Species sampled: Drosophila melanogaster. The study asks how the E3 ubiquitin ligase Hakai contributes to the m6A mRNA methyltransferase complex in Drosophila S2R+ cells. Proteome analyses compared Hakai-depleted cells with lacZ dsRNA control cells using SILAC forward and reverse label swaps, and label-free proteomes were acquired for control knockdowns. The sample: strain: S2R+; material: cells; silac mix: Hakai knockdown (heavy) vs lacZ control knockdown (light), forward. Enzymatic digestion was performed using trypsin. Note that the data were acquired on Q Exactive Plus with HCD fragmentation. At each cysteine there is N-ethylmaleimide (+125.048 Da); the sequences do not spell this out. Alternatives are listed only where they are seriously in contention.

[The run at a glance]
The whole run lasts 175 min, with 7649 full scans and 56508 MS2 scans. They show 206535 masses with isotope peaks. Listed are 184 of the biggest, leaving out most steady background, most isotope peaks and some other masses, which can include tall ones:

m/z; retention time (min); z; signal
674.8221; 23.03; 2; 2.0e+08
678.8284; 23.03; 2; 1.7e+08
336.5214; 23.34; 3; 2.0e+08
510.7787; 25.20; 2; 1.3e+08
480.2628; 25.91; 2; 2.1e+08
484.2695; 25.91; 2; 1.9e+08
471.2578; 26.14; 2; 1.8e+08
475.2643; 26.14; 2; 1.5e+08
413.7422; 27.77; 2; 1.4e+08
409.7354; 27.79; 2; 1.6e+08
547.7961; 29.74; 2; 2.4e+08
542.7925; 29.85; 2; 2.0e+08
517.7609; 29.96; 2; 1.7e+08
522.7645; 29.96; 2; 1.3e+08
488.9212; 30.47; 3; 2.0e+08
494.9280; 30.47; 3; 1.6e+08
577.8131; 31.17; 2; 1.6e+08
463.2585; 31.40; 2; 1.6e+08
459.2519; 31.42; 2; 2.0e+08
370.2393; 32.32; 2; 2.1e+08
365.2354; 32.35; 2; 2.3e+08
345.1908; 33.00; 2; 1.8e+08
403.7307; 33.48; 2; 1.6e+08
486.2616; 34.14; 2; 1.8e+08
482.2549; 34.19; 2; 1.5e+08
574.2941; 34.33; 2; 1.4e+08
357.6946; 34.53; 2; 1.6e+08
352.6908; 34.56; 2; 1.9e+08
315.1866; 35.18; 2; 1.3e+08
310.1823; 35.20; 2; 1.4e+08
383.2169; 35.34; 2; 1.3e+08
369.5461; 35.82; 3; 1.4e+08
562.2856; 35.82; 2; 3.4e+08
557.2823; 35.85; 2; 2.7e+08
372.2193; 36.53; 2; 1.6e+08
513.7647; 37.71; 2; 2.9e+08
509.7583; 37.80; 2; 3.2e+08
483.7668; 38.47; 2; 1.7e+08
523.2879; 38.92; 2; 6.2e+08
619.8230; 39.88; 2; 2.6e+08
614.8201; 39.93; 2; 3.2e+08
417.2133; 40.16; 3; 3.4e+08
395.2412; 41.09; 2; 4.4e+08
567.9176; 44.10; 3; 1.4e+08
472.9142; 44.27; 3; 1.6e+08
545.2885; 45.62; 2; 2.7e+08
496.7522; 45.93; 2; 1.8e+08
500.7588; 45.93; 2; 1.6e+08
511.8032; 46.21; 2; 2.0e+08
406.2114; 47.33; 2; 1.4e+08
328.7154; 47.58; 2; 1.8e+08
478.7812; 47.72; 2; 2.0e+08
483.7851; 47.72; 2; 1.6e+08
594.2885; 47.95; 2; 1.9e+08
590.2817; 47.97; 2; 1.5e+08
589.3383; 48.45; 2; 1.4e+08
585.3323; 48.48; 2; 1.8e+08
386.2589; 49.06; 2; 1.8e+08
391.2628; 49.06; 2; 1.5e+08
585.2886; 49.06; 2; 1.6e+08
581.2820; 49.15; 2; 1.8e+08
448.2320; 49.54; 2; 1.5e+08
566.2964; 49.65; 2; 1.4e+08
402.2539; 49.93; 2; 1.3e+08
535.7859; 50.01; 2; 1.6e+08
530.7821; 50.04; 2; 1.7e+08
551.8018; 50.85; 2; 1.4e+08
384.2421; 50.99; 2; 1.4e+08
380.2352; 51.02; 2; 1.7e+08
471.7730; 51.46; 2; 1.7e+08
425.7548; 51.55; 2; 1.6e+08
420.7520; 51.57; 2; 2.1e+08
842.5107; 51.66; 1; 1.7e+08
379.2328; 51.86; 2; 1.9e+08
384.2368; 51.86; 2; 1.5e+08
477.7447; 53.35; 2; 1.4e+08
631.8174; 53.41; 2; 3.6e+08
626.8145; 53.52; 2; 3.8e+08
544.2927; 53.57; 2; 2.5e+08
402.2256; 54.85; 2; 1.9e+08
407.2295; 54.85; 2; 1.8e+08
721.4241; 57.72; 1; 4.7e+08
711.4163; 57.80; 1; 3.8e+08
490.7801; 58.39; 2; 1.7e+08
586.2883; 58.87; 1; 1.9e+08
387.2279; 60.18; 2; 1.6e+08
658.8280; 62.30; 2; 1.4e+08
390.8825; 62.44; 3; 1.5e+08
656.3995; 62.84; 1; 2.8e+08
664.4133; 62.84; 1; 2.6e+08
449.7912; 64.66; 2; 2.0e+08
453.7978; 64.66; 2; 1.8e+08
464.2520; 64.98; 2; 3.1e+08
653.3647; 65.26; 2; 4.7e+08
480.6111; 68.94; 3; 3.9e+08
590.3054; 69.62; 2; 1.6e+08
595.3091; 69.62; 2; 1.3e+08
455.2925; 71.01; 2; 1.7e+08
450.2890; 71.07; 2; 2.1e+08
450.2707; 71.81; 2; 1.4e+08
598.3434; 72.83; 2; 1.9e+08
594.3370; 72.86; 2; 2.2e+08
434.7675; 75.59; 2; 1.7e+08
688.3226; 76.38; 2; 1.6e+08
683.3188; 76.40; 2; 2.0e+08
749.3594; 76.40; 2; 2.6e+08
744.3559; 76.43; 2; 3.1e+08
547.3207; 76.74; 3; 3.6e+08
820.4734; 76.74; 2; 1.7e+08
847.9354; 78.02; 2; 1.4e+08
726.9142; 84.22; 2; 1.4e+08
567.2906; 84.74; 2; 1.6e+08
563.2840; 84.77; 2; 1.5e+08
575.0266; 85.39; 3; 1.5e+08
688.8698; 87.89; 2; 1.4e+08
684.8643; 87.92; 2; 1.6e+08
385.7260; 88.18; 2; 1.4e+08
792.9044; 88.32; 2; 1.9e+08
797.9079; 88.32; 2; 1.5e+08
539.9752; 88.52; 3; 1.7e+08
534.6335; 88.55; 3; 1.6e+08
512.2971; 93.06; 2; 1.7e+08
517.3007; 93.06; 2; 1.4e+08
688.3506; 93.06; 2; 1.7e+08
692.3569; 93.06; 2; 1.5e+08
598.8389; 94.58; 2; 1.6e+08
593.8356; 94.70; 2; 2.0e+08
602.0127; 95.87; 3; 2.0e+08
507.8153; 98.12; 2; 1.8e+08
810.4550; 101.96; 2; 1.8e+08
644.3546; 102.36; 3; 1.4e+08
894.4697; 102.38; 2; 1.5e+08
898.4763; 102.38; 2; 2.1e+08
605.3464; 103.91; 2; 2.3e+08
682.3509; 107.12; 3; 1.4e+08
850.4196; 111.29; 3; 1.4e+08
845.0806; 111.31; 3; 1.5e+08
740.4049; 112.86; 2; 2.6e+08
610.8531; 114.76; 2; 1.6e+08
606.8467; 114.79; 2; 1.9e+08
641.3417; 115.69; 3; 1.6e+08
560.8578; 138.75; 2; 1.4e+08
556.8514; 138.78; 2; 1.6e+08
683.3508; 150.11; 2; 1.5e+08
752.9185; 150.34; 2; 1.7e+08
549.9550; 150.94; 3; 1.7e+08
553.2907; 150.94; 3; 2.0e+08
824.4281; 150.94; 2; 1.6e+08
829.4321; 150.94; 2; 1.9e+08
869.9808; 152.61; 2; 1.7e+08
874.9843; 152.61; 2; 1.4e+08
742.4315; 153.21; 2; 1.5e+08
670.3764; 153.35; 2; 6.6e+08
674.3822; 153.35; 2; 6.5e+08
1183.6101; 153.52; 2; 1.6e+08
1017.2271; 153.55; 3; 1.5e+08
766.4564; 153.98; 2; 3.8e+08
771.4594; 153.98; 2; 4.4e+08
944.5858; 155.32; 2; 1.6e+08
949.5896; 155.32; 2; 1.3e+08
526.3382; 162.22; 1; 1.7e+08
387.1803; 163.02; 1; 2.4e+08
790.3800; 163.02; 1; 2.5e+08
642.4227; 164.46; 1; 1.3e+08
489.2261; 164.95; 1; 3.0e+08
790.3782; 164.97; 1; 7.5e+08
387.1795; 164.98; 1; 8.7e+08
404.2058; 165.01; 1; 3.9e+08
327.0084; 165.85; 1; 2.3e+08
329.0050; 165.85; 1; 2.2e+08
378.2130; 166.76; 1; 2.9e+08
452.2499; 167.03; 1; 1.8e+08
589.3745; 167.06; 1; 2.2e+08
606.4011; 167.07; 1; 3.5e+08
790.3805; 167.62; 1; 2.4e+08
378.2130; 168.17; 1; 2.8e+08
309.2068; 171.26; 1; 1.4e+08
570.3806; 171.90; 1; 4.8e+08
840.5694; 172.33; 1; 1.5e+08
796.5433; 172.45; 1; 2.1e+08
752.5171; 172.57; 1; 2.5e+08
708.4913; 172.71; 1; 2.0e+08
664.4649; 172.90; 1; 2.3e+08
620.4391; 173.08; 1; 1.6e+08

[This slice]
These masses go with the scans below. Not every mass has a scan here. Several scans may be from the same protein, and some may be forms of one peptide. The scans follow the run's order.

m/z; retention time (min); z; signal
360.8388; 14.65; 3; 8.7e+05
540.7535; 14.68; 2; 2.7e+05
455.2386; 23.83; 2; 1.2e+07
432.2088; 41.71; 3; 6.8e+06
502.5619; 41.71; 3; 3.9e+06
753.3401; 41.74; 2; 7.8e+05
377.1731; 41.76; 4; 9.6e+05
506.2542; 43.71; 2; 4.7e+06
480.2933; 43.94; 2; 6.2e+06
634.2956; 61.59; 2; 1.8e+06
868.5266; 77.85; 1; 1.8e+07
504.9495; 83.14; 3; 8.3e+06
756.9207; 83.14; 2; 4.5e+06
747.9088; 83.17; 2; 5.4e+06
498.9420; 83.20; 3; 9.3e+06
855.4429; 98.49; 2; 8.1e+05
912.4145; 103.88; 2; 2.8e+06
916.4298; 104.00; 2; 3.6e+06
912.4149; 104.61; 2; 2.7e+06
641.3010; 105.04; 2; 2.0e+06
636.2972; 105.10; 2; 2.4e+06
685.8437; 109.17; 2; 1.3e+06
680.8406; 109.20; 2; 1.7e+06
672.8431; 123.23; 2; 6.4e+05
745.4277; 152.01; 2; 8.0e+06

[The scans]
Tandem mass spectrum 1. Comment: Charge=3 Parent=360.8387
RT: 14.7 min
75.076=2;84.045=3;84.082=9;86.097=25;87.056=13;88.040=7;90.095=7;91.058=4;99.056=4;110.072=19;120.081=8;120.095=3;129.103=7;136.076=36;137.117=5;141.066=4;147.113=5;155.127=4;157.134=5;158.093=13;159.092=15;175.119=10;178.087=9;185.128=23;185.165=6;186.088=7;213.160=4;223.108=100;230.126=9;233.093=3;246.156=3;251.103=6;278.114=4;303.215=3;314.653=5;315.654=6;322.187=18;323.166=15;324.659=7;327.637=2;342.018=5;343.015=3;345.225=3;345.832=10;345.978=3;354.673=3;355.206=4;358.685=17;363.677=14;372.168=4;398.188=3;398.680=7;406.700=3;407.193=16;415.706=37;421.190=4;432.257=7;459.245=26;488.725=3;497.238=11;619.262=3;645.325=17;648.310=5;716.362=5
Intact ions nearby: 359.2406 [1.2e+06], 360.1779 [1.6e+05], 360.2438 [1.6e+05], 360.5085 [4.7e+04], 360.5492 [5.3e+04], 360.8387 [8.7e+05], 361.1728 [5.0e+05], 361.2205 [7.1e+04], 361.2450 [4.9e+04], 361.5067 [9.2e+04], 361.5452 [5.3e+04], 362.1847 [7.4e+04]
ID: SYNAWHHR(+10.01)
How sure: 99%
From: Geranylgeranyl transferase type-2 subunit alpha (RabGGTa, Q9VN77)
Annotated peaks:
  87.056 imm. N
  110.072 imm. H
  136.076 imm. Y
  158.093 int(NA-CO)
  159.092 imm. W
  185.128 y1
  186.088 int(NA)
  223.108 a2
  230.126 y3(2+)
  233.093 b2-H2O
  251.103 b2
  278.114 int(YN)
  314.653 y4-NH3(2+)
  322.187 y2
  323.166 y4(2+)
  358.685 y5(2+)
  372.168 int(NAW)
  407.193 y6-NH3(2+)
  415.706 y6(2+)
  459.245 y3
  488.725 y7-NH3(2+)
  497.238 y7(2+)
  645.325 y4
  716.362 y5

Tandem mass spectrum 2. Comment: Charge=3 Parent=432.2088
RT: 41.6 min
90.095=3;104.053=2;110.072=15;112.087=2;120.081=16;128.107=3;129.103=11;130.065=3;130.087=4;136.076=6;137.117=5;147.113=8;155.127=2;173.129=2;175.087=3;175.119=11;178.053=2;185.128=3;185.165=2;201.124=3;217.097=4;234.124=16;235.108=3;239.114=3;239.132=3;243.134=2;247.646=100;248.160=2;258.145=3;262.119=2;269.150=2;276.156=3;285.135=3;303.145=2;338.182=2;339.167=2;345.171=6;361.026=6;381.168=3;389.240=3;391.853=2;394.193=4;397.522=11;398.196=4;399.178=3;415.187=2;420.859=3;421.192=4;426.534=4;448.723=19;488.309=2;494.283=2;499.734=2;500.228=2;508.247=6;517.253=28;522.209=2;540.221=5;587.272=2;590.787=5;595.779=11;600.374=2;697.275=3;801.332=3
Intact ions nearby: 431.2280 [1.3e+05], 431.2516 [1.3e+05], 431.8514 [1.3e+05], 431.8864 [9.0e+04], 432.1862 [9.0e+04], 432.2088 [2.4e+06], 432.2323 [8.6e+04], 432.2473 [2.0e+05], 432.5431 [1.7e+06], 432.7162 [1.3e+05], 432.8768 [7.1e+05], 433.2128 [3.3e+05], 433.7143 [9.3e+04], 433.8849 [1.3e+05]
ID: NFHTWDYRR
How sure: 99%
From: Geranylgeranyl transferase type-2 subunit alpha (RabGGTa, Q9VN77)
Annotated peaks:
  110.072 imm. H
  112.087 imm. R-NH3
  120.081 imm. F
  136.076 imm. Y
  175.119 y1
  234.124 a2
  239.114 int(HT)
  239.132 y3-NH3(2+)
  247.646 y3(2+)
  262.119 b2
  285.135 int(FH)
  345.171 y7(3+)
  381.168 b3-H2O
  394.193 y8(3+)
  398.196 y5(2+)
  399.178 b3
  426.534 parent-NH3(3+)
  448.723 y6(2+)
  494.283 y3
  500.228 b4
  508.247 y7-H2O(2+)
  517.253 y7(2+)
  540.221 int(HTWD)
  590.787 y8(2+)
  801.332 b6

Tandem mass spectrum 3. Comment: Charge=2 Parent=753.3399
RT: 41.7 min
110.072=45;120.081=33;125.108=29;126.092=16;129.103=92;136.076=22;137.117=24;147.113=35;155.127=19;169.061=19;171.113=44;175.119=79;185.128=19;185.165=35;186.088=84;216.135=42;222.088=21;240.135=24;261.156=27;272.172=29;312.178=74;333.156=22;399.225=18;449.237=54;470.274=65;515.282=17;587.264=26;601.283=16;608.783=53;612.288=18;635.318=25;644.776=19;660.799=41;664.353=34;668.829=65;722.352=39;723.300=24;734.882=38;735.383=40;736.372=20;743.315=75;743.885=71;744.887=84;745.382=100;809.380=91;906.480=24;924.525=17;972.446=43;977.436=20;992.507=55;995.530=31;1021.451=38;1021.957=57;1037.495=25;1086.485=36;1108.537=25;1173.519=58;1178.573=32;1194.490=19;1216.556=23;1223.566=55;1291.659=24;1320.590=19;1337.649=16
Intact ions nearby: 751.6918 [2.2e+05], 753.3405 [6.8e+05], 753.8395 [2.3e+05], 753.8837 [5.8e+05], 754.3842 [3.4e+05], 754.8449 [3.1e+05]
ID: ANFSNYSSWHHR
How sure: 99%
From: Geranylgeranyl transferase type-2 subunit alpha (RabGGTa, Q9VN77)
Annotated peaks:
  110.072 imm. H
  120.081 imm. F
  136.076 imm. Y
  169.061 b2-NH3
  175.119 y1
  186.088 b2
  312.178 y2
  333.156 b3
  449.237 y3
  587.264 y9(2+)
  635.318 y4
  660.799 y10(2+)
  722.352 y5
  809.380 y6
  972.446 y7
  1086.485 y8
  1173.519 y9
  1194.490 b10
  1320.590 y10
Probably mixed in: SKIGEPVTYENAAK, 2+, precursor 753.90. Ions: y1 147.113, b2 216.135, b5 515.282, y9 992.507, y11 1178.573, y12 1291.659

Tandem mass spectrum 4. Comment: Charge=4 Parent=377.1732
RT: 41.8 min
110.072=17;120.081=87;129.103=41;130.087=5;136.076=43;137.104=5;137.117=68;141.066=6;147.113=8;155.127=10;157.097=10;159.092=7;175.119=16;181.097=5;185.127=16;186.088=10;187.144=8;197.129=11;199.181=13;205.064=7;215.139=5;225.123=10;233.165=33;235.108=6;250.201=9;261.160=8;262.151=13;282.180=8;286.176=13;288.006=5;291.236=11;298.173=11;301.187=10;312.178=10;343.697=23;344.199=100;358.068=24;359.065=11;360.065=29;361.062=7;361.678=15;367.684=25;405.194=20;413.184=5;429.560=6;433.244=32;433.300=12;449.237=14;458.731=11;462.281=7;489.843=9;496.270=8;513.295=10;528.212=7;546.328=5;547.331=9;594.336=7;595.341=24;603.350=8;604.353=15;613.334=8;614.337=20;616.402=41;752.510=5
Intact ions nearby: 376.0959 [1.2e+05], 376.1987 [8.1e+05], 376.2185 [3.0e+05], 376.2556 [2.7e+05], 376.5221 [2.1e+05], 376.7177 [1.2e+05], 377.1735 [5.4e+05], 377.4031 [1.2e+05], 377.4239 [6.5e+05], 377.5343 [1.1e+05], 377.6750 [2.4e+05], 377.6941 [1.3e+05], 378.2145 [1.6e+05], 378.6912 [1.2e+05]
Same neutral mass as scan 3, at another charge and at about the same time. Recurring here: that scan's b2, y1, y2 and y3.
ID: ANFSNYSSWHHR
How sure: 99%
From: Geranylgeranyl transferase type-2 subunit alpha (RabGGTa, Q9VN77)
Annotated peaks:
  110.072 imm. H
  120.081 imm. F
  136.076 imm. Y
  159.092 imm. W
  175.119 y1
  186.088 b2
  225.123 y3(2+)
  312.178 y2
  361.678 y5(2+)
  405.194 y6(2+)
  449.237 y3

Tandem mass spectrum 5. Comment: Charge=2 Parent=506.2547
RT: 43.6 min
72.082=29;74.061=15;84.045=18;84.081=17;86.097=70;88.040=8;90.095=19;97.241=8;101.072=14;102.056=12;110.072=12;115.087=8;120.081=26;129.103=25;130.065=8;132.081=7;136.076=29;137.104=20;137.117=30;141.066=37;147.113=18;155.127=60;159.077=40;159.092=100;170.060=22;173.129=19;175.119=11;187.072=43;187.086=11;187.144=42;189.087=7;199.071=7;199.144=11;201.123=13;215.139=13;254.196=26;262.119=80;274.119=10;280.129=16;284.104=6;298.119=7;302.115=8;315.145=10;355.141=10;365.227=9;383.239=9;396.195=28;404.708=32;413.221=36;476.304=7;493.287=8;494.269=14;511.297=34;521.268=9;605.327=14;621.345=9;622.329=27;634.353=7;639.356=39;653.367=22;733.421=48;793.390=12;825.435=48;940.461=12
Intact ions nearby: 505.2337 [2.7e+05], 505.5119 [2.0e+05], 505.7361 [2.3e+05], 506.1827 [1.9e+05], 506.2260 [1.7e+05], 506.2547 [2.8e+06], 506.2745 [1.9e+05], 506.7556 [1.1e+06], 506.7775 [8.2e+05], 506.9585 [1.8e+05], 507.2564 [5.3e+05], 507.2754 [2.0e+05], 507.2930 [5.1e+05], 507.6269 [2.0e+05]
ID: ADWQQEVK(+8.01)
How sure: 99%
From: Geranylgeranyl transferase type-2 subunit alpha (RabGGTa, Q9VN77)
Annotated peaks:
  72.082 imm. V
  84.045 imm. E-H2O
  88.040 imm. D
  101.072 imm. Q
  102.056 imm. E
  137.117 y1-H2O
  155.127 y1
  159.077 a2
  159.092 imm. W
  187.072 b2
  254.196 y2
  274.119 int(DW-CO)
  302.115 int(DW)
  315.145 int(WQ)
  355.141 b3-H2O
  365.227 y3-H2O
  383.239 y3
  404.708 y6-NH3(2+)
  413.221 y6(2+)
  493.287 y4-H2O
  494.269 y4-NH3
  511.297 y4
  621.345 y5-H2O
  622.329 y5-NH3
  639.356 y5
  825.435 y6
  940.461 y7

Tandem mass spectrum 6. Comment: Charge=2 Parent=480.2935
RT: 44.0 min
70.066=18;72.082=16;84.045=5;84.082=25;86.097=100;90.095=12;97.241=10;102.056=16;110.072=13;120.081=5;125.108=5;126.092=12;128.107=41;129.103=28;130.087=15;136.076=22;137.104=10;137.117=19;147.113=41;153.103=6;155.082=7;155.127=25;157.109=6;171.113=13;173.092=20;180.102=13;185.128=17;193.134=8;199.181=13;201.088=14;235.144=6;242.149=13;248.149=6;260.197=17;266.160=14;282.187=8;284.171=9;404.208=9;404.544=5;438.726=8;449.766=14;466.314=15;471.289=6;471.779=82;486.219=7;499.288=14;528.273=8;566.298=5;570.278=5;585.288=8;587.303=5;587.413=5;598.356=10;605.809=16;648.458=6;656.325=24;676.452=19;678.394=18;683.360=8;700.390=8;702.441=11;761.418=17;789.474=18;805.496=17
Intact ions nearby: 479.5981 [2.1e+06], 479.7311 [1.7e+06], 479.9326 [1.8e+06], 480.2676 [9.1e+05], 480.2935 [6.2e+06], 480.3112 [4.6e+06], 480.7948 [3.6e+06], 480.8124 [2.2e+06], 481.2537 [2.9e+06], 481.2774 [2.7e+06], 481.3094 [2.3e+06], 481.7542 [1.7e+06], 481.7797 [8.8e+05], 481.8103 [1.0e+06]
ID: GISEVTIIK
How sure: 70%
From: Uncharacterized protein, isoform B (Spg11, Q9W1Y8), if the peptide is right
Annotated peaks:
  72.082 imm. V
  84.045 imm. E-H2O
  84.082 imm. K-NH3
  86.097 imm. L/I
  102.056 imm. E
  129.103 y1-H2O
  130.087 y1-NH3
  147.113 y1
  153.103 b2-H2O
  171.113 b2
  260.197 y2
  471.289 parent-H2O(2+)
  471.779 parent-NH3(2+)
  587.303 b6
  700.390 b7
  702.441 y6
  789.474 y7

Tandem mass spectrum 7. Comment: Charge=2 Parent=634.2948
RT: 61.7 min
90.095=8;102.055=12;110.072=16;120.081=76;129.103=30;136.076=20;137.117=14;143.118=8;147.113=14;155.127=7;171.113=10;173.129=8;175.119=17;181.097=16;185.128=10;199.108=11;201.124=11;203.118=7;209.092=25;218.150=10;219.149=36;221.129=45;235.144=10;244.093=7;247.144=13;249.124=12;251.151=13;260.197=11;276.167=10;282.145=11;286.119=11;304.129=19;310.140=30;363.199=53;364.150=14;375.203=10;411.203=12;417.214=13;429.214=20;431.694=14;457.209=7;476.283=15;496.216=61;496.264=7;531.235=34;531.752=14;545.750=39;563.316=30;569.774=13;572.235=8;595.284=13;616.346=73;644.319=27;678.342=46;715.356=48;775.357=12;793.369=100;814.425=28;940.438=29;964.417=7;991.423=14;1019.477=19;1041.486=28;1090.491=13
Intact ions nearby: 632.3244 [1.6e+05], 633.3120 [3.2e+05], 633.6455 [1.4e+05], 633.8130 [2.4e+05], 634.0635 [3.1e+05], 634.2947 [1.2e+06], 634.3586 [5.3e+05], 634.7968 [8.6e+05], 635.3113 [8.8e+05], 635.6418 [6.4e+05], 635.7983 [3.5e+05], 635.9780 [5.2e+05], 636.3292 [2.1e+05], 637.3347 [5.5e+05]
ID: EPTFDDSISTR
How sure: 99%
From: Isoform A of Serine/threonine-protein kinase Doa (Doa, P49762-2) (or a close relative)
Annotated peaks:
  102.055 a1
  120.081 imm. F
  175.119 y1
  199.108 a2
  209.092 b2-H2O
  276.167 y2
  310.140 b3-H2O
  363.199 y3
  364.150 int(TFD)
  457.209 b4-H2O
  476.283 y4
  563.316 y5
  569.774 y10(2+)
  572.235 b5-H2O
  678.342 y6
  775.357 y7-H2O
  793.369 y7
  940.438 y8
  1041.486 y9

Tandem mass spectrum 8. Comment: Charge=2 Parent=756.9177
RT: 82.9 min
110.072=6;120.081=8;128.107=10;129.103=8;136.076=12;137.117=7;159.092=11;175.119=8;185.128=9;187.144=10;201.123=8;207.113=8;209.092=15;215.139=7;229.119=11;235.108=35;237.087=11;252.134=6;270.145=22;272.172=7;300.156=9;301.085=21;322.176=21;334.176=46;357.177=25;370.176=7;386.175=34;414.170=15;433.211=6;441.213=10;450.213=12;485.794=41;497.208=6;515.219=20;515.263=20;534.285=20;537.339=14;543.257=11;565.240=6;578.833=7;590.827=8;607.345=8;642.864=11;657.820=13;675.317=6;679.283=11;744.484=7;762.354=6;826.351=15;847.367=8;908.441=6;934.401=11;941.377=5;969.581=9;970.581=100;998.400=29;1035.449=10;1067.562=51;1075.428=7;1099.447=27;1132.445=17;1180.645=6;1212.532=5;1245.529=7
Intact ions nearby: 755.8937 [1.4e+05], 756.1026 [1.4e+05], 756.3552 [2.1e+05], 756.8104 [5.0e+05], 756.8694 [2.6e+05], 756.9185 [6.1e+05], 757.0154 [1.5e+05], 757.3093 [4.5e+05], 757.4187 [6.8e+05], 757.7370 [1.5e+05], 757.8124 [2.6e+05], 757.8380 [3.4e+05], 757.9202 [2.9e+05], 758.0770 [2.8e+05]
ID: DLAGWPEAK(+8.01)PAAIR(+10.01)
How sure: 99%
From: Leukotriene A(4) hydrolase (pepCG10602, Q9VJ39)
Annotated peaks:
  159.092 imm. W
  185.128 y1
  201.123 a2
  229.119 b2
  300.156 b3
  357.177 b4
  485.794 y9(2+)
  515.263 a5
  537.339 y5
  543.257 b5
  578.833 y10(2+)
  607.345 y11(2+)
  642.864 y12(2+)
  744.484 y7
  970.581 y9

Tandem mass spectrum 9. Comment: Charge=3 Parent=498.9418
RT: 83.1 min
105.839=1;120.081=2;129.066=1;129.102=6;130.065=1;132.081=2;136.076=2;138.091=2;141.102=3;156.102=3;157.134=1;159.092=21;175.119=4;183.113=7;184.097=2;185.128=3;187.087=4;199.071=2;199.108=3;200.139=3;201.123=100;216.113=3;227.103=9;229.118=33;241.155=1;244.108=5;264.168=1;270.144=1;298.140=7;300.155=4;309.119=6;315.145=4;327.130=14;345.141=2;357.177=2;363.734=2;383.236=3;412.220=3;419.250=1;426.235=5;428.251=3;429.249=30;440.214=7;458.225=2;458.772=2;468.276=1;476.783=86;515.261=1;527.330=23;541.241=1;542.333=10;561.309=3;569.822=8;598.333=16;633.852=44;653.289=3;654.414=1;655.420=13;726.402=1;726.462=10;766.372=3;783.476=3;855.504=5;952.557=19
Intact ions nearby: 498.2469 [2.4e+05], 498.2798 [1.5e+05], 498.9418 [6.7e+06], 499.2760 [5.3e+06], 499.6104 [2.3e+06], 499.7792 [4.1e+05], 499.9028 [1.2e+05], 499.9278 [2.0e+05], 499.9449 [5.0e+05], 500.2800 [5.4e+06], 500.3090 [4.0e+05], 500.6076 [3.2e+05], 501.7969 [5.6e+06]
Against scan 8, this peptide measures about 18.02 Da lighter. Recurring here: scan 8's b2, b3 and b4. Moved by the same mass, divided by the ion's charge: that scan's y7 to 726.462, y9 to 952.557, y9(2+) to 476.783, y10(2+) to 569.822, y11(2+) to 598.333.
ID: DLAGWPEAKPAAIR
How sure: 99%
From: Leukotriene A(4) hydrolase (pepCG10602, Q9VJ39)
Annotated peaks:
  129.066 int(AG)
  157.134 int(LA-CO)
  159.092 imm. W
  175.119 y1
  185.128 int(LA)
  199.108 int(PE-CO)
  200.139 int(AK)
  201.123 a2
  216.113 int(GW-CO)
  227.103 int(PE)
  229.118 b2
  244.108 int(GW)
  264.168 y5(2+)
  298.140 int(PEA)
  300.155 b3
  315.145 int(AGW)
  357.177 b4
  363.734 y7(2+)
  419.250 y8-H2O(2+)
  426.235 int(PEAK)
  476.783 y9(2+)
  527.330 y5
  561.309 y10-NH3(2+)
  569.822 y10(2+)
  598.333 y11(2+)
  633.852 y12(2+)
  655.420 y6
  726.462 y7
  855.504 y8
  952.557 y9

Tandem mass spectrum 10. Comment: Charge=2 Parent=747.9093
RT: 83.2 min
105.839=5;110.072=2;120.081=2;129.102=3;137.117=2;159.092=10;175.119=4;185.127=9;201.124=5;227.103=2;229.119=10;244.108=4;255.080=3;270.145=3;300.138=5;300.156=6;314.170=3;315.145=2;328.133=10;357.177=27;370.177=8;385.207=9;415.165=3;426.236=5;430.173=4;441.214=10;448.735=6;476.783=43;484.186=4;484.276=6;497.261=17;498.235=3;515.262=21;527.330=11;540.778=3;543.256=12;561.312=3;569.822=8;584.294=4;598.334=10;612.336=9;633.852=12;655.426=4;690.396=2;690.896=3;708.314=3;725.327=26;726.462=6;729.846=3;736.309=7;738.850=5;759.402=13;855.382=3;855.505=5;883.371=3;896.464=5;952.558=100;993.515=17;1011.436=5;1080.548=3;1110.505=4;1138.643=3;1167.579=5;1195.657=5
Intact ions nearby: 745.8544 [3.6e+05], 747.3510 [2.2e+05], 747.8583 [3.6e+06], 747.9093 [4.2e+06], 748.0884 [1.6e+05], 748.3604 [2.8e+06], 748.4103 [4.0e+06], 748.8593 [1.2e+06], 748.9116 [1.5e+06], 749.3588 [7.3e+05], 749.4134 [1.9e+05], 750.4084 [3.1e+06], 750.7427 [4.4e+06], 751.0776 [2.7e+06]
Same neutral mass as scan 9, at another charge and at about the same time. Recurring here: that scan's y6, y7, y8, y9, y9(2+), y10(2+), y11(2+) and y12(2+).
ID: DLAGWPEAKPAAIR
How sure: 99%
From: Leukotriene A(4) hydrolase (pepCG10602, Q9VJ39)
Annotated peaks:
  159.092 imm. W
  175.119 y1
  185.127 int(LA)
  201.124 a2
  227.103 int(PE)
  229.119 b2
  244.108 int(GW)
  300.156 b3
  315.145 int(AGW)
  357.177 b4
  426.236 int(PEAK)
  476.783 y9(2+)
  515.262 a5
  527.330 y5
  543.256 b5
  561.312 y10-NH3(2+)
  569.822 y10(2+)
  598.334 y11(2+)
  633.852 y12(2+)
  655.426 y6
  690.396 y13(2+)
  690.896 y13(2+) isotope
  726.462 y7
  855.505 y8
  952.558 y9
  1138.643 y10
  1195.657 y11

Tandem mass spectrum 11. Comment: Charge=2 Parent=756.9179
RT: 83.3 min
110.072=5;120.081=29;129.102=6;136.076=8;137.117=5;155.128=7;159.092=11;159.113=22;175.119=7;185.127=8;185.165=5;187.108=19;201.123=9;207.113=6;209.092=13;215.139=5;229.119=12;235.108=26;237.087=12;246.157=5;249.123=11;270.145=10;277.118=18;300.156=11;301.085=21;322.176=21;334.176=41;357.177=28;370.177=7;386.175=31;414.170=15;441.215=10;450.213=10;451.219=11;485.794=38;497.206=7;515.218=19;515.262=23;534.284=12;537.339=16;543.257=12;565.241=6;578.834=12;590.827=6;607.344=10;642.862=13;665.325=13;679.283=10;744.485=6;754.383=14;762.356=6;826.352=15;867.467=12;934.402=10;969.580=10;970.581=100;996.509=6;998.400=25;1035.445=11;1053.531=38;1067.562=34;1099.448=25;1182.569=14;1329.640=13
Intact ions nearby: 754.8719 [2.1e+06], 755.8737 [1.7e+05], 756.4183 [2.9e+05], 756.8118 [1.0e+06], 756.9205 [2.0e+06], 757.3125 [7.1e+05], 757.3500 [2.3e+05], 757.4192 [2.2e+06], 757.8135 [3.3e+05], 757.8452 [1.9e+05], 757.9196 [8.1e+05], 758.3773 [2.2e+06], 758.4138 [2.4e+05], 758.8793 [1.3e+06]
The same precursor as scan 8 and at about the same time. The peaks in common include that scan's y1, y5, y7, y9, y9(2+), y10(2+), y11(2+) and y12(2+).
ID: DLAGWPEAK(+8.01)PAAIR(+10.01)
How sure: 99%
From: Leukotriene A(4) hydrolase (pepCG10602, Q9VJ39)
Annotated peaks:
  159.092 imm. W
  185.127 y1
  201.123 a2
  229.119 b2
  300.156 b3
  357.177 b4
  485.794 y9(2+)
  515.262 a5
  537.339 y5
  543.257 b5
  578.834 y10(2+)
  607.344 y11(2+)
  642.862 y12(2+)
  744.485 y7
  970.581 y9

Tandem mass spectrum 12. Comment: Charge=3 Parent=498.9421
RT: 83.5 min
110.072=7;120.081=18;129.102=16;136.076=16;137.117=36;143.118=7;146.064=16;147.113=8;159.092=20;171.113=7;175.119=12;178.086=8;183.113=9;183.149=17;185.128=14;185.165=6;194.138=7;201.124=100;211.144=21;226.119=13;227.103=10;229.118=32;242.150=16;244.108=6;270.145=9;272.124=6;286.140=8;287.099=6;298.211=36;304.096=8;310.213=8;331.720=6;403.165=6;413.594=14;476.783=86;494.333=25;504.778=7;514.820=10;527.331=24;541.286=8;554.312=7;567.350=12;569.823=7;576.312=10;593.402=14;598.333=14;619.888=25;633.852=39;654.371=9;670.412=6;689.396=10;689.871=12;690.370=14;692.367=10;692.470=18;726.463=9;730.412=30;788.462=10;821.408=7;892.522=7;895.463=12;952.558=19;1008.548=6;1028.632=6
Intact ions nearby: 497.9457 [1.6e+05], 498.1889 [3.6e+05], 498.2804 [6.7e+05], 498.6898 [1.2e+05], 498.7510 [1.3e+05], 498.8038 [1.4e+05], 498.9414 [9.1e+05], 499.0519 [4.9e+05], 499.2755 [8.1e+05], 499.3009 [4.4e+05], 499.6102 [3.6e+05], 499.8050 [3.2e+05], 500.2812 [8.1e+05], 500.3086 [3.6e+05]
Same neutral mass as scan 10, at another charge and at about the same time. Shared peaks include that scan's y1, y5, y7, y9, y9(2+), y10(2+), y11(2+) and y12(2+).
ID: DLAGWPEAKPAAIR
How sure: 99%
From: Leukotriene A(4) hydrolase (pepCG10602, Q9VJ39)
Annotated peaks:
  159.092 imm. W
  175.119 y1
  201.124 a2
  229.118 b2
  242.150 int(LAG)
  476.783 y9(2+)
  527.331 y5
  569.823 y10(2+)
  598.333 y11(2+)
  633.852 y12(2+)
  726.463 y7
  952.558 y9

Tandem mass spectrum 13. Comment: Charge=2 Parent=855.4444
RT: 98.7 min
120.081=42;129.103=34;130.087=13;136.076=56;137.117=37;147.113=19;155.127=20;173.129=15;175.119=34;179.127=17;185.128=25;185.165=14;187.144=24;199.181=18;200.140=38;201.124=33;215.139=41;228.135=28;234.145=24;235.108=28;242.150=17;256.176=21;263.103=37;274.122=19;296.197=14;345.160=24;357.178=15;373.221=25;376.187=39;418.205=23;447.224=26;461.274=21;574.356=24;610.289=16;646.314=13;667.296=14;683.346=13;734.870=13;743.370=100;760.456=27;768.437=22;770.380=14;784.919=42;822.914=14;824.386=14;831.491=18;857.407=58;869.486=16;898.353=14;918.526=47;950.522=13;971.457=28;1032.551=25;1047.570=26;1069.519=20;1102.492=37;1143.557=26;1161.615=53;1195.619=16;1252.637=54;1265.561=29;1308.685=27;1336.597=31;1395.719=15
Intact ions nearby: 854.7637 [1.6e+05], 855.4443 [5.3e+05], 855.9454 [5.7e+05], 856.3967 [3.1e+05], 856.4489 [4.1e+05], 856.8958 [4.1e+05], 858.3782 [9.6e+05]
ID: LSNSFNESASVLNLSK
How sure: 99%
From: Mesoderm-expressed 2, isoform B (Mes2, Q9VNP3)
Annotated peaks:
  120.081 imm. F
  129.103 y1-H2O
  130.087 y1-NH3
  147.113 y1
  173.129 a2
  201.124 b2
  234.145 y2
  461.274 y4
  574.356 y5
  760.456 y7
  831.491 y8
  918.526 y9
  1047.570 y10
  1161.615 y11
  1308.685 y12
  1395.719 y13

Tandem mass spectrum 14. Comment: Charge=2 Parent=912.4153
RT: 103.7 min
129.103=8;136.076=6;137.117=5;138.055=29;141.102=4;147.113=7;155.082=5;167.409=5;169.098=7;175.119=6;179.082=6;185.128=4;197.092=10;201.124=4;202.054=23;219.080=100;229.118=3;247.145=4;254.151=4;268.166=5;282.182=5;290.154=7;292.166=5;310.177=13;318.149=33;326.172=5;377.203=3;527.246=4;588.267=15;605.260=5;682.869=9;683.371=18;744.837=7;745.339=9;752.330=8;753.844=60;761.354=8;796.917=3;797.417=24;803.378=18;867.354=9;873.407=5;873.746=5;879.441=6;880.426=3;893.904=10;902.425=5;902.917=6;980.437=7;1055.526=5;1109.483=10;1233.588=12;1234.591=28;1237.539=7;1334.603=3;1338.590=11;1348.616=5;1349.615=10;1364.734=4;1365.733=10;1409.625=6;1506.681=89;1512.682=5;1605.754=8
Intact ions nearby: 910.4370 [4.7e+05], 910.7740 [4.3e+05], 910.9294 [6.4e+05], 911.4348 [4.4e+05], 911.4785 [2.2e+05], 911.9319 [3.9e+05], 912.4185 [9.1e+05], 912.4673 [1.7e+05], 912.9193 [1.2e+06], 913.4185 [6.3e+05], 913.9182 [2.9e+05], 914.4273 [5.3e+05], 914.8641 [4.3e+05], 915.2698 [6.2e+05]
ID: AM(+15.99)VPATQELDFCTEK
How sure: 99%
From: Geranylgeranyl transferase type-2 subunit alpha (RabGGTa, Q9VN77)
Annotated peaks:
  129.103 y1-H2O
  141.102 int(PA-CO)
  147.113 y1
  155.082 b2-CH4SO
  169.098 int(PA)
  201.124 int(LD-CO)
  219.080 b2
  229.118 int(LD)
  254.151 b3-CH4SO
  268.166 int(VPA)
  290.154 a3
  318.149 b3
  377.203 y3
  527.246 int(PATQE)
  605.260 y4
  744.837 y12-H2O(2+)
  745.339 y12-H2O(2+) isotope
  752.330 y5
  753.844 y12(2+)
  803.378 y13(2+)
  867.354 y6
  980.437 y7
  1109.483 y8
  1237.539 y9
  1338.590 y10
  1409.625 y11
  1506.681 y12
  1605.754 y13

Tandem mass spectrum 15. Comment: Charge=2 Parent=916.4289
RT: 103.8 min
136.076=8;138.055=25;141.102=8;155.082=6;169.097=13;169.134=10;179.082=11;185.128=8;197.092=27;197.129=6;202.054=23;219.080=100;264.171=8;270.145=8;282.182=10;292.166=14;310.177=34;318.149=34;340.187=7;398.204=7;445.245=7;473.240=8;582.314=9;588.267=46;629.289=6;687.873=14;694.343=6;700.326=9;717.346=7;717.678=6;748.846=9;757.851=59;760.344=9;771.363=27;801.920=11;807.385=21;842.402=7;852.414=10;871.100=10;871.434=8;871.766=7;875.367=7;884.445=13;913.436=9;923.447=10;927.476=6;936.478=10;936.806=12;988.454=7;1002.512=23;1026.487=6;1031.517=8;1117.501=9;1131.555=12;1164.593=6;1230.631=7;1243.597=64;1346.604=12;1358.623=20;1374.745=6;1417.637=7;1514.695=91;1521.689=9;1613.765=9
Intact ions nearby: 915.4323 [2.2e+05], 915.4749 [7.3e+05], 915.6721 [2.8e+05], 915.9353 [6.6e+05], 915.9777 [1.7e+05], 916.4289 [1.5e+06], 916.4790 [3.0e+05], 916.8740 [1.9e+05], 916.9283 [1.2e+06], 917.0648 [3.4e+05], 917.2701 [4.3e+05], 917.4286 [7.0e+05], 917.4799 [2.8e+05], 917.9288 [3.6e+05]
Against scan 14, this peptide measures about 8.03 Da heavier. The peaks in common include that scan's b2 and b3. Shifted by that mass: scan 14's y5 to 760.344, y6 to 875.367, y7 to 988.454, y8 to 1117.501, y10 to 1346.604.
ID: AM(+15.99)VPATQELDFCTEK(+8.01)
How sure: 90%
From: Geranylgeranyl transferase type-2 subunit alpha (RabGGTa, Q9VN77)
Annotated peaks:
  155.082 b2-CH4SO
  219.080 b2
  270.145 int(PAT)
  318.149 b3
  398.204 int(PATQ)
  700.326 y11-H2O(2+)
  748.846 y12-H2O(2+)
  757.851 y12(2+)
  760.344 y5
  807.385 y13(2+)
  875.367 y6
  988.454 y7
  1117.501 y8
  1346.604 y10
  1417.637 y11
  1514.695 y12
  1613.765 y13

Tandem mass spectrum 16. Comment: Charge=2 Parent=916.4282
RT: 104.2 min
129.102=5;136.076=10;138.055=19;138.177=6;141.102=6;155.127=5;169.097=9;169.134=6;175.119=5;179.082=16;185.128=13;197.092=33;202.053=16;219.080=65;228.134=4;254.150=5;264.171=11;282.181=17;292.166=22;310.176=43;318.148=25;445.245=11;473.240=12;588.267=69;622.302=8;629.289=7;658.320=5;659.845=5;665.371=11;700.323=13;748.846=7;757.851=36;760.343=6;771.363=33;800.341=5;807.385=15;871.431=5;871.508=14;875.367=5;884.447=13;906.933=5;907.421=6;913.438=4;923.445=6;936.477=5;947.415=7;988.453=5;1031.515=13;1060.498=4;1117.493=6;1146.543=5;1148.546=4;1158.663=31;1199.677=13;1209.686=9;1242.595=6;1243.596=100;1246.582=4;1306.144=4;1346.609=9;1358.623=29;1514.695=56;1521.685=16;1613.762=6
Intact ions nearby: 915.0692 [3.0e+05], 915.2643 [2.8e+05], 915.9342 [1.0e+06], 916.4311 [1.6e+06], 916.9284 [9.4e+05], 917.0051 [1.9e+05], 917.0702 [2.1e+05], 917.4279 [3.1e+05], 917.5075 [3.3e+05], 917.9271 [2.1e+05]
The same precursor as scan 15 and at about the same time. The peaks in common include that scan's y6, y7, y8, y10, y12, y12(2+), y13 and y13(2+).
ID: AM(+15.99)VPATQELDFCTEK(+8.01)
How sure: 90%
From: Geranylgeranyl transferase type-2 subunit alpha (RabGGTa, Q9VN77)
Annotated peaks:
  155.127 y1
  219.080 b2
  254.150 b3-CH4SO
  318.148 b3
  700.323 y11-H2O(2+)
  748.846 y12-H2O(2+)
  757.851 y12(2+)
  760.343 y5
  807.385 y13(2+)
  875.367 y6
  907.421 parent-H2O(2+)
  988.453 y7
  1117.493 y8
  1346.609 y10
  1514.695 y12
  1613.762 y13

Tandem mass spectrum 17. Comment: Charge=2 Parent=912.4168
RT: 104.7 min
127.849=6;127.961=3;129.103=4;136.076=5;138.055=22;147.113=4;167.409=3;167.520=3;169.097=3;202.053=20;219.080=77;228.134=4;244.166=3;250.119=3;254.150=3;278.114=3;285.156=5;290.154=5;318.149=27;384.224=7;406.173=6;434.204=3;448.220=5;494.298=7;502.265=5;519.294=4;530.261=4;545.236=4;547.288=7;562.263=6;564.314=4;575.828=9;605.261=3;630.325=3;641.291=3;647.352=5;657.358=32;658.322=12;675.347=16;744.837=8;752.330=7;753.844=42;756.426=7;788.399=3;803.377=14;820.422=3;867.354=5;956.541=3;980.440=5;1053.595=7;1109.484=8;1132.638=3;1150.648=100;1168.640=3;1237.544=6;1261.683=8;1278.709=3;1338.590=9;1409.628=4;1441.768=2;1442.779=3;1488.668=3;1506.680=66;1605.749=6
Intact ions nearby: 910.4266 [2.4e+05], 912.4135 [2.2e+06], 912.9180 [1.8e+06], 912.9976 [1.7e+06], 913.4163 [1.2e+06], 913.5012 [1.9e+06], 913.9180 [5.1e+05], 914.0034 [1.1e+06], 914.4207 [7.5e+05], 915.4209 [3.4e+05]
Same precursor as scan 14. Shared peaks include scan 14's y8, y9, y10, y11, y12, y12(2+), y13 and y13(2+).
ID: AM(+15.99)VPATQELDFCTEK
How sure: 99%
From: Geranylgeranyl transferase type-2 subunit alpha (RabGGTa, Q9VN77)
Annotated peaks:
  129.103 y1-H2O
  147.113 y1
  169.097 int(PA)
  219.080 b2
  254.150 b3-CH4SO
  290.154 a3
  318.149 b3
  605.261 y4
  744.837 y12-H2O(2+)
  752.330 y5
  753.844 y12(2+)
  803.377 y13(2+)
  867.354 y6
  980.440 y7
  1109.484 y8
  1237.544 y9
  1338.590 y10
  1409.628 y11
  1488.668 y12-H2O
  1506.680 y12
  1605.749 y13

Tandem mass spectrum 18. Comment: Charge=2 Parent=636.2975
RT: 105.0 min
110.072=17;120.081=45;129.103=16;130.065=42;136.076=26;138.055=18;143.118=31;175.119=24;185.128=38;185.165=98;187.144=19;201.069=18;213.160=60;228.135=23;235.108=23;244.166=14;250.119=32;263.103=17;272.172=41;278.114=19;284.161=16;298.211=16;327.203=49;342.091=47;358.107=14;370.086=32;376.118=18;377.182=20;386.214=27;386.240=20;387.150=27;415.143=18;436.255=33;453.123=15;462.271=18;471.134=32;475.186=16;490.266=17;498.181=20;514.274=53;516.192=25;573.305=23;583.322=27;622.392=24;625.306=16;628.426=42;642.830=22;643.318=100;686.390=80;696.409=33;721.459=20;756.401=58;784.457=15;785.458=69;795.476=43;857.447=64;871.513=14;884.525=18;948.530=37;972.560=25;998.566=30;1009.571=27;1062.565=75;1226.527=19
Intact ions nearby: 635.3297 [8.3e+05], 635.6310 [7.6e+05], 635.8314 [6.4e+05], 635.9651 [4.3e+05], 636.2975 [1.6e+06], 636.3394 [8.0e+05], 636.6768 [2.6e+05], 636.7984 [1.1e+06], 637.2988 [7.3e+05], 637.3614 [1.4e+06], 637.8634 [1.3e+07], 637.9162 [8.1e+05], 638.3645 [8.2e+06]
ID: CWTLEQNPR
How sure: 99%
From: Geranylgeranyl transferase type-2 subunit alpha (RabGGTa, Q9VN77)
Annotated peaks:
  175.119 y1
  201.069 a1
  272.172 y2
  386.214 y3
  387.150 a2
  415.143 b2
  498.181 b3-H2O
  514.274 y4
  516.192 b3
  625.306 y5-H2O
  643.318 y5
  756.401 y6
  857.447 y7

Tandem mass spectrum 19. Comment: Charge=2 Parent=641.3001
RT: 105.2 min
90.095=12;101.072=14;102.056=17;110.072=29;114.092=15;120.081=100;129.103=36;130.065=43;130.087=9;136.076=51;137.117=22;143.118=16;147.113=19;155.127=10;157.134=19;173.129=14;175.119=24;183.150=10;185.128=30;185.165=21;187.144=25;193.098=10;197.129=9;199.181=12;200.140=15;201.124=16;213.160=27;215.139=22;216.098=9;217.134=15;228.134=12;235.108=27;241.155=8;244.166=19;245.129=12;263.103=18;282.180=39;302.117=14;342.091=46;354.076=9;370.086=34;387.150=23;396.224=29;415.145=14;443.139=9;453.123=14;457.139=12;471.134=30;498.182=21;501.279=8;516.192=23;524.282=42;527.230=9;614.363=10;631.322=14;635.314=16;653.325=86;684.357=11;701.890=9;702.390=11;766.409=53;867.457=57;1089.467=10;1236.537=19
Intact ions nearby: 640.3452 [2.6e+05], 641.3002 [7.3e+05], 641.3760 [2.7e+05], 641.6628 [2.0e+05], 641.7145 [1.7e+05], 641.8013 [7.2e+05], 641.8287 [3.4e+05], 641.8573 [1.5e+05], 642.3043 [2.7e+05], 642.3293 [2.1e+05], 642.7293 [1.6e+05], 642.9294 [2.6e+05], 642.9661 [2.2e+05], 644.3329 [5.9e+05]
Compared with scan 18, the neutral mass is about 10.01 Da heavier. The peaks in common include scan 18's b2 and b3. Moved by the same mass: scan 18's y1 to 185.128, y2 to 282.180, y3 to 396.224, y4 to 524.282, y5 to 653.325.
ID: CWTLEQNPR(+10.01)
How sure: 99%
From: Geranylgeranyl transferase type-2 subunit alpha (RabGGTa, Q9VN77)
Annotated peaks:
  101.072 imm. Q
  102.056 imm. E
  185.128 y1
  282.180 y2
  387.150 a2
  396.224 y3
  415.145 b2
  498.182 b3-H2O
  516.192 b3
  524.282 y4
  635.314 y5-H2O
  653.325 y5
  766.409 y6
  867.457 y7

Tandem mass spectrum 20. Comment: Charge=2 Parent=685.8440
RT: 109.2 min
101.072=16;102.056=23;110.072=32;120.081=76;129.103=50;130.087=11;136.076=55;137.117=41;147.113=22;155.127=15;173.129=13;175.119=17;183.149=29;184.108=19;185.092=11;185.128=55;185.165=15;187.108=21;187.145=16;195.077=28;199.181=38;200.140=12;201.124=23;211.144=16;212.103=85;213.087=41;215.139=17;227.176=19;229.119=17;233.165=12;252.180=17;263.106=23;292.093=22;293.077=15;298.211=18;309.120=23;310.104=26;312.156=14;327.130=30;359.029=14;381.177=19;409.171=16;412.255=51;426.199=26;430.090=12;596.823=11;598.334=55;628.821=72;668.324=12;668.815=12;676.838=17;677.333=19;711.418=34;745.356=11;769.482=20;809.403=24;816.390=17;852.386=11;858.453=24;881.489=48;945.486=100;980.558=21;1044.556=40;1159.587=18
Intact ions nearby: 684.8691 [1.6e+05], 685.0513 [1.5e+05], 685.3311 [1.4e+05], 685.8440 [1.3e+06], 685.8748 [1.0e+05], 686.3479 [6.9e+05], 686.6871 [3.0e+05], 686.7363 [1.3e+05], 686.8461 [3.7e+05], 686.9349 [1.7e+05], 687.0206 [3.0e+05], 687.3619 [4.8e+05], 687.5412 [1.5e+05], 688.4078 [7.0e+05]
ID: NPDVSM(+15.99)LWNIR(+10.01)
How sure: 99%
From: Geranylgeranyl transferase type-2 subunit alpha (RabGGTa, Q9VN77)
Annotated peaks:
  184.108 a2
  185.092 int(PD-CO)
  185.128 y1
  187.108 int(VS)
  195.077 b2-NH3
  212.103 b2
  213.087 int(PD)
  298.211 y2
  309.120 b3-H2O
  310.104 b3-NH3
  312.156 int(PDV)
  327.130 b3
  409.171 b4-NH3
  412.255 y3
  426.199 b4
  596.823 y10-CH4SO(2+)
  598.334 y4
  628.821 y10(2+)
  676.838 parent-H2O(2+)
  677.333 parent-NH3(2+)
  711.418 y5
  858.453 y6
  881.489 y7-CH4SO
  945.486 y7
  980.558 y8-CH4SO
  1044.556 y8
  1159.587 y9

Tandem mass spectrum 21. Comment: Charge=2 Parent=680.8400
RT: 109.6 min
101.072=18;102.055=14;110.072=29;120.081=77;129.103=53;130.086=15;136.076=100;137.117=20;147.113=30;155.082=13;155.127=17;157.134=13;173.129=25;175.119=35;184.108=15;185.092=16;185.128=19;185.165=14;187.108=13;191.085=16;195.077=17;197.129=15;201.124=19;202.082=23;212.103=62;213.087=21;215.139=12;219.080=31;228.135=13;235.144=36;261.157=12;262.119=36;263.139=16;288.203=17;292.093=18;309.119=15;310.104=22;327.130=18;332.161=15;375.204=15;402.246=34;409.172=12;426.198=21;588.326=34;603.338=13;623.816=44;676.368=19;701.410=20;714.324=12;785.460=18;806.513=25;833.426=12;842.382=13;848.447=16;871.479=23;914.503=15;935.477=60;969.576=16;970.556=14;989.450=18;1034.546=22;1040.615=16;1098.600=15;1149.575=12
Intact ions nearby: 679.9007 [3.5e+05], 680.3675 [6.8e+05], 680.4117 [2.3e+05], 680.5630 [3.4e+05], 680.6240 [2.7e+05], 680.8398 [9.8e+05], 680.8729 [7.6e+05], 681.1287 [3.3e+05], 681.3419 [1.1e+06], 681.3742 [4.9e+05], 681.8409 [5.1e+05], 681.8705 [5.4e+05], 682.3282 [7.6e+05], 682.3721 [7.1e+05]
Against scan 20, this peptide measures about 10.01 Da lighter. The peaks in common include scan 20's b2, b3 and b4. Moved by the same mass: scan 20's y1 to 175.119, y2 to 288.203, y3 to 402.246, y4 to 588.326, y5 to 701.410.
ID: NPDVSM(+15.99)LWNIR
How sure: 99%
From: Geranylgeranyl transferase type-2 subunit alpha (RabGGTa, Q9VN77)
Annotated peaks:
  175.119 y1
  184.108 a2
  195.077 b2-NH3
  212.103 b2
  288.203 y2
  309.119 b3-H2O
  310.104 b3-NH3
  327.130 b3
  402.246 y3
  409.172 b4-NH3
  426.198 b4
  588.326 y4
  623.816 y10(2+)
  701.410 y5
  848.447 y6
  871.479 y7-CH4SO
  935.477 y7
  1034.546 y8
  1149.575 y9

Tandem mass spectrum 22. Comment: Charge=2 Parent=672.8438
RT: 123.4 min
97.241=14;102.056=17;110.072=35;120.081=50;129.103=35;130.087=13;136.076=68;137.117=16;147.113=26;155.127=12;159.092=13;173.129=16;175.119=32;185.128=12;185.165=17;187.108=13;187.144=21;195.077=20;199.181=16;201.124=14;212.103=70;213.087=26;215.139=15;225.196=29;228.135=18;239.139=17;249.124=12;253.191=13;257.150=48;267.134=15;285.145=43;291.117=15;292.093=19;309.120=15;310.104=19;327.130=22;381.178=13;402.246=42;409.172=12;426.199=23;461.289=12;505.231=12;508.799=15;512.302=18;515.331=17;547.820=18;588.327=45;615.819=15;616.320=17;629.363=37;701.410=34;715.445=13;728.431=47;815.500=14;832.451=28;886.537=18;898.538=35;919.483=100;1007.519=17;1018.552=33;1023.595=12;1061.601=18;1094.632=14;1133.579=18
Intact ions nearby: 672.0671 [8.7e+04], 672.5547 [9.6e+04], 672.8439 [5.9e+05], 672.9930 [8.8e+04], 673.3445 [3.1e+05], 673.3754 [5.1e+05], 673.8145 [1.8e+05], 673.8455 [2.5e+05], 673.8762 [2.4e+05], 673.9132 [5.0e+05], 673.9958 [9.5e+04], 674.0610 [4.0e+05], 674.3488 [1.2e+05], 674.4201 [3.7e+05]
Against scan 21, the neutral mass is about 15.99 Da lighter. The peaks in common include that scan's b2, b3, b4, y1, y3, y4 and y5. Shifted by that mass, divided by the ion's charge: that scan's y6 to 832.451, y7 to 919.483, y8 to 1018.552, y9 to 1133.579, y10(2+) to 615.819.
ID: NPDVSMLWNIR
How sure: 99%
From: Geranylgeranyl transferase type-2 subunit alpha (RabGGTa, Q9VN77)
Annotated peaks:
  159.092 imm. W
  175.119 y1
  195.077 b2-NH3
  212.103 b2
  309.120 b3-H2O
  310.104 b3-NH3
  327.130 b3
  402.246 y3
  409.172 b4-NH3
  426.199 b4
  588.327 y4
  615.819 y10(2+)
  616.320 y10(2+) isotope
  701.410 y5
  832.451 y6
  919.483 y7
  1018.552 y8
  1133.579 y9

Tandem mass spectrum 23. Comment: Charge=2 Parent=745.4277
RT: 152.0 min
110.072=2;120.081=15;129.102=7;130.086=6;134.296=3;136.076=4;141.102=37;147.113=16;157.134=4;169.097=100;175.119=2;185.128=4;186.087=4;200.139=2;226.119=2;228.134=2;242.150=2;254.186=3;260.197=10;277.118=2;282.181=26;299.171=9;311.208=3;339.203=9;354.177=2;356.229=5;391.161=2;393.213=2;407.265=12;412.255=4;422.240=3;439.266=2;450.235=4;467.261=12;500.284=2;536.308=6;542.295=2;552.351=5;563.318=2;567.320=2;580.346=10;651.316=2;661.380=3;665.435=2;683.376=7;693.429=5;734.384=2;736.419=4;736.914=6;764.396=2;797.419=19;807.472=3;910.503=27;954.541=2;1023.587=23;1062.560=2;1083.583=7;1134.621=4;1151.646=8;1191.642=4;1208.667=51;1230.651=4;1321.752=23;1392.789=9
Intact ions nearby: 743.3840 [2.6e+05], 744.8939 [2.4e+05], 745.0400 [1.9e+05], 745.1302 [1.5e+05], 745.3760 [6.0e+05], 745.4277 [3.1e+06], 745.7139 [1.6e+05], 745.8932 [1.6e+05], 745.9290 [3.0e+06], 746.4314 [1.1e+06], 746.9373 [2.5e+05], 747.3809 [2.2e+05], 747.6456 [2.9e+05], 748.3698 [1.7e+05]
ID: unidentified

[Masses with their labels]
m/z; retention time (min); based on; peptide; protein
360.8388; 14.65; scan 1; SYNAWHHR(+10.01); RabGGTa
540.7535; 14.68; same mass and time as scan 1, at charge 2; SYNAWHHR(+10.01); RabGGTa
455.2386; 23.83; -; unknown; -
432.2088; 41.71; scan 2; NFHTWDYRR; RabGGTa
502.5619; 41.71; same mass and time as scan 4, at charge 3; ANFSNYSSWHHR; RabGGTa
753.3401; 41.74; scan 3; ANFSNYSSWHHR; RabGGTa
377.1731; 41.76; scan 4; ANFSNYSSWHHR; RabGGTa
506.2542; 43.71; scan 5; ADWQQEVK(+8.01); RabGGTa
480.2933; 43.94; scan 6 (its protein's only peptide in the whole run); GISEVTIIK (uncertain); Spg11, if the peptide is right (rests on one peptide)
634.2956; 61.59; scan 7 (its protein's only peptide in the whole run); EPTFDDSISTR; Doa (or a close relative) (rests on one peptide)
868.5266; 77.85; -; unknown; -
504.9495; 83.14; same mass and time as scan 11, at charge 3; DLAGWPEAK(+8.01)PAAIR(+10.01); Leukotriene A(4) hydrolase (Q9VJ39)
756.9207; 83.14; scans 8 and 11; DLAGWPEAK(+8.01)PAAIR(+10.01); Leukotriene A(4) hydrolase (Q9VJ39)
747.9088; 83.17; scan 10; DLAGWPEAKPAAIR; Leukotriene A(4) hydrolase (Q9VJ39)
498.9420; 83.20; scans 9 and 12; DLAGWPEAKPAAIR; Leukotriene A(4) hydrolase (Q9VJ39)
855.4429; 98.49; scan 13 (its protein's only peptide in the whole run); LSNSFNESASVLNLSK; Mes2 (rests on one peptide)
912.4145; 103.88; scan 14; AM(+15.99)VPATQELDFCTEK; RabGGTa
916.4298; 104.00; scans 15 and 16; AM(+15.99)VPATQELDFCTEK(+8.01); RabGGTa
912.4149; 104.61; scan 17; AM(+15.99)VPATQELDFCTEK; RabGGTa
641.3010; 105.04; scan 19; CWTLEQNPR(+10.01); RabGGTa
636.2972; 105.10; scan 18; CWTLEQNPR; RabGGTa
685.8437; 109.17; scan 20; NPDVSM(+15.99)LWNIR(+10.01); RabGGTa
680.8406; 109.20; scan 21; NPDVSM(+15.99)LWNIR; RabGGTa
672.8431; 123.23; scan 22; NPDVSMLWNIR; RabGGTa
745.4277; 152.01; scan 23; unknown; -

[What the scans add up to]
- Scans 1, 2, 3, 4, 5, 14, 15, 16, 17, 18, 19, 20, 21 and 22: 7 peptides of Geranylgeranyl transferase type-2 subunit alpha (RabGGTa, Q9VN77). These scans cover residues 59-69, 138-162, 174-182, 188-202 and 205-216 of its 515 residues.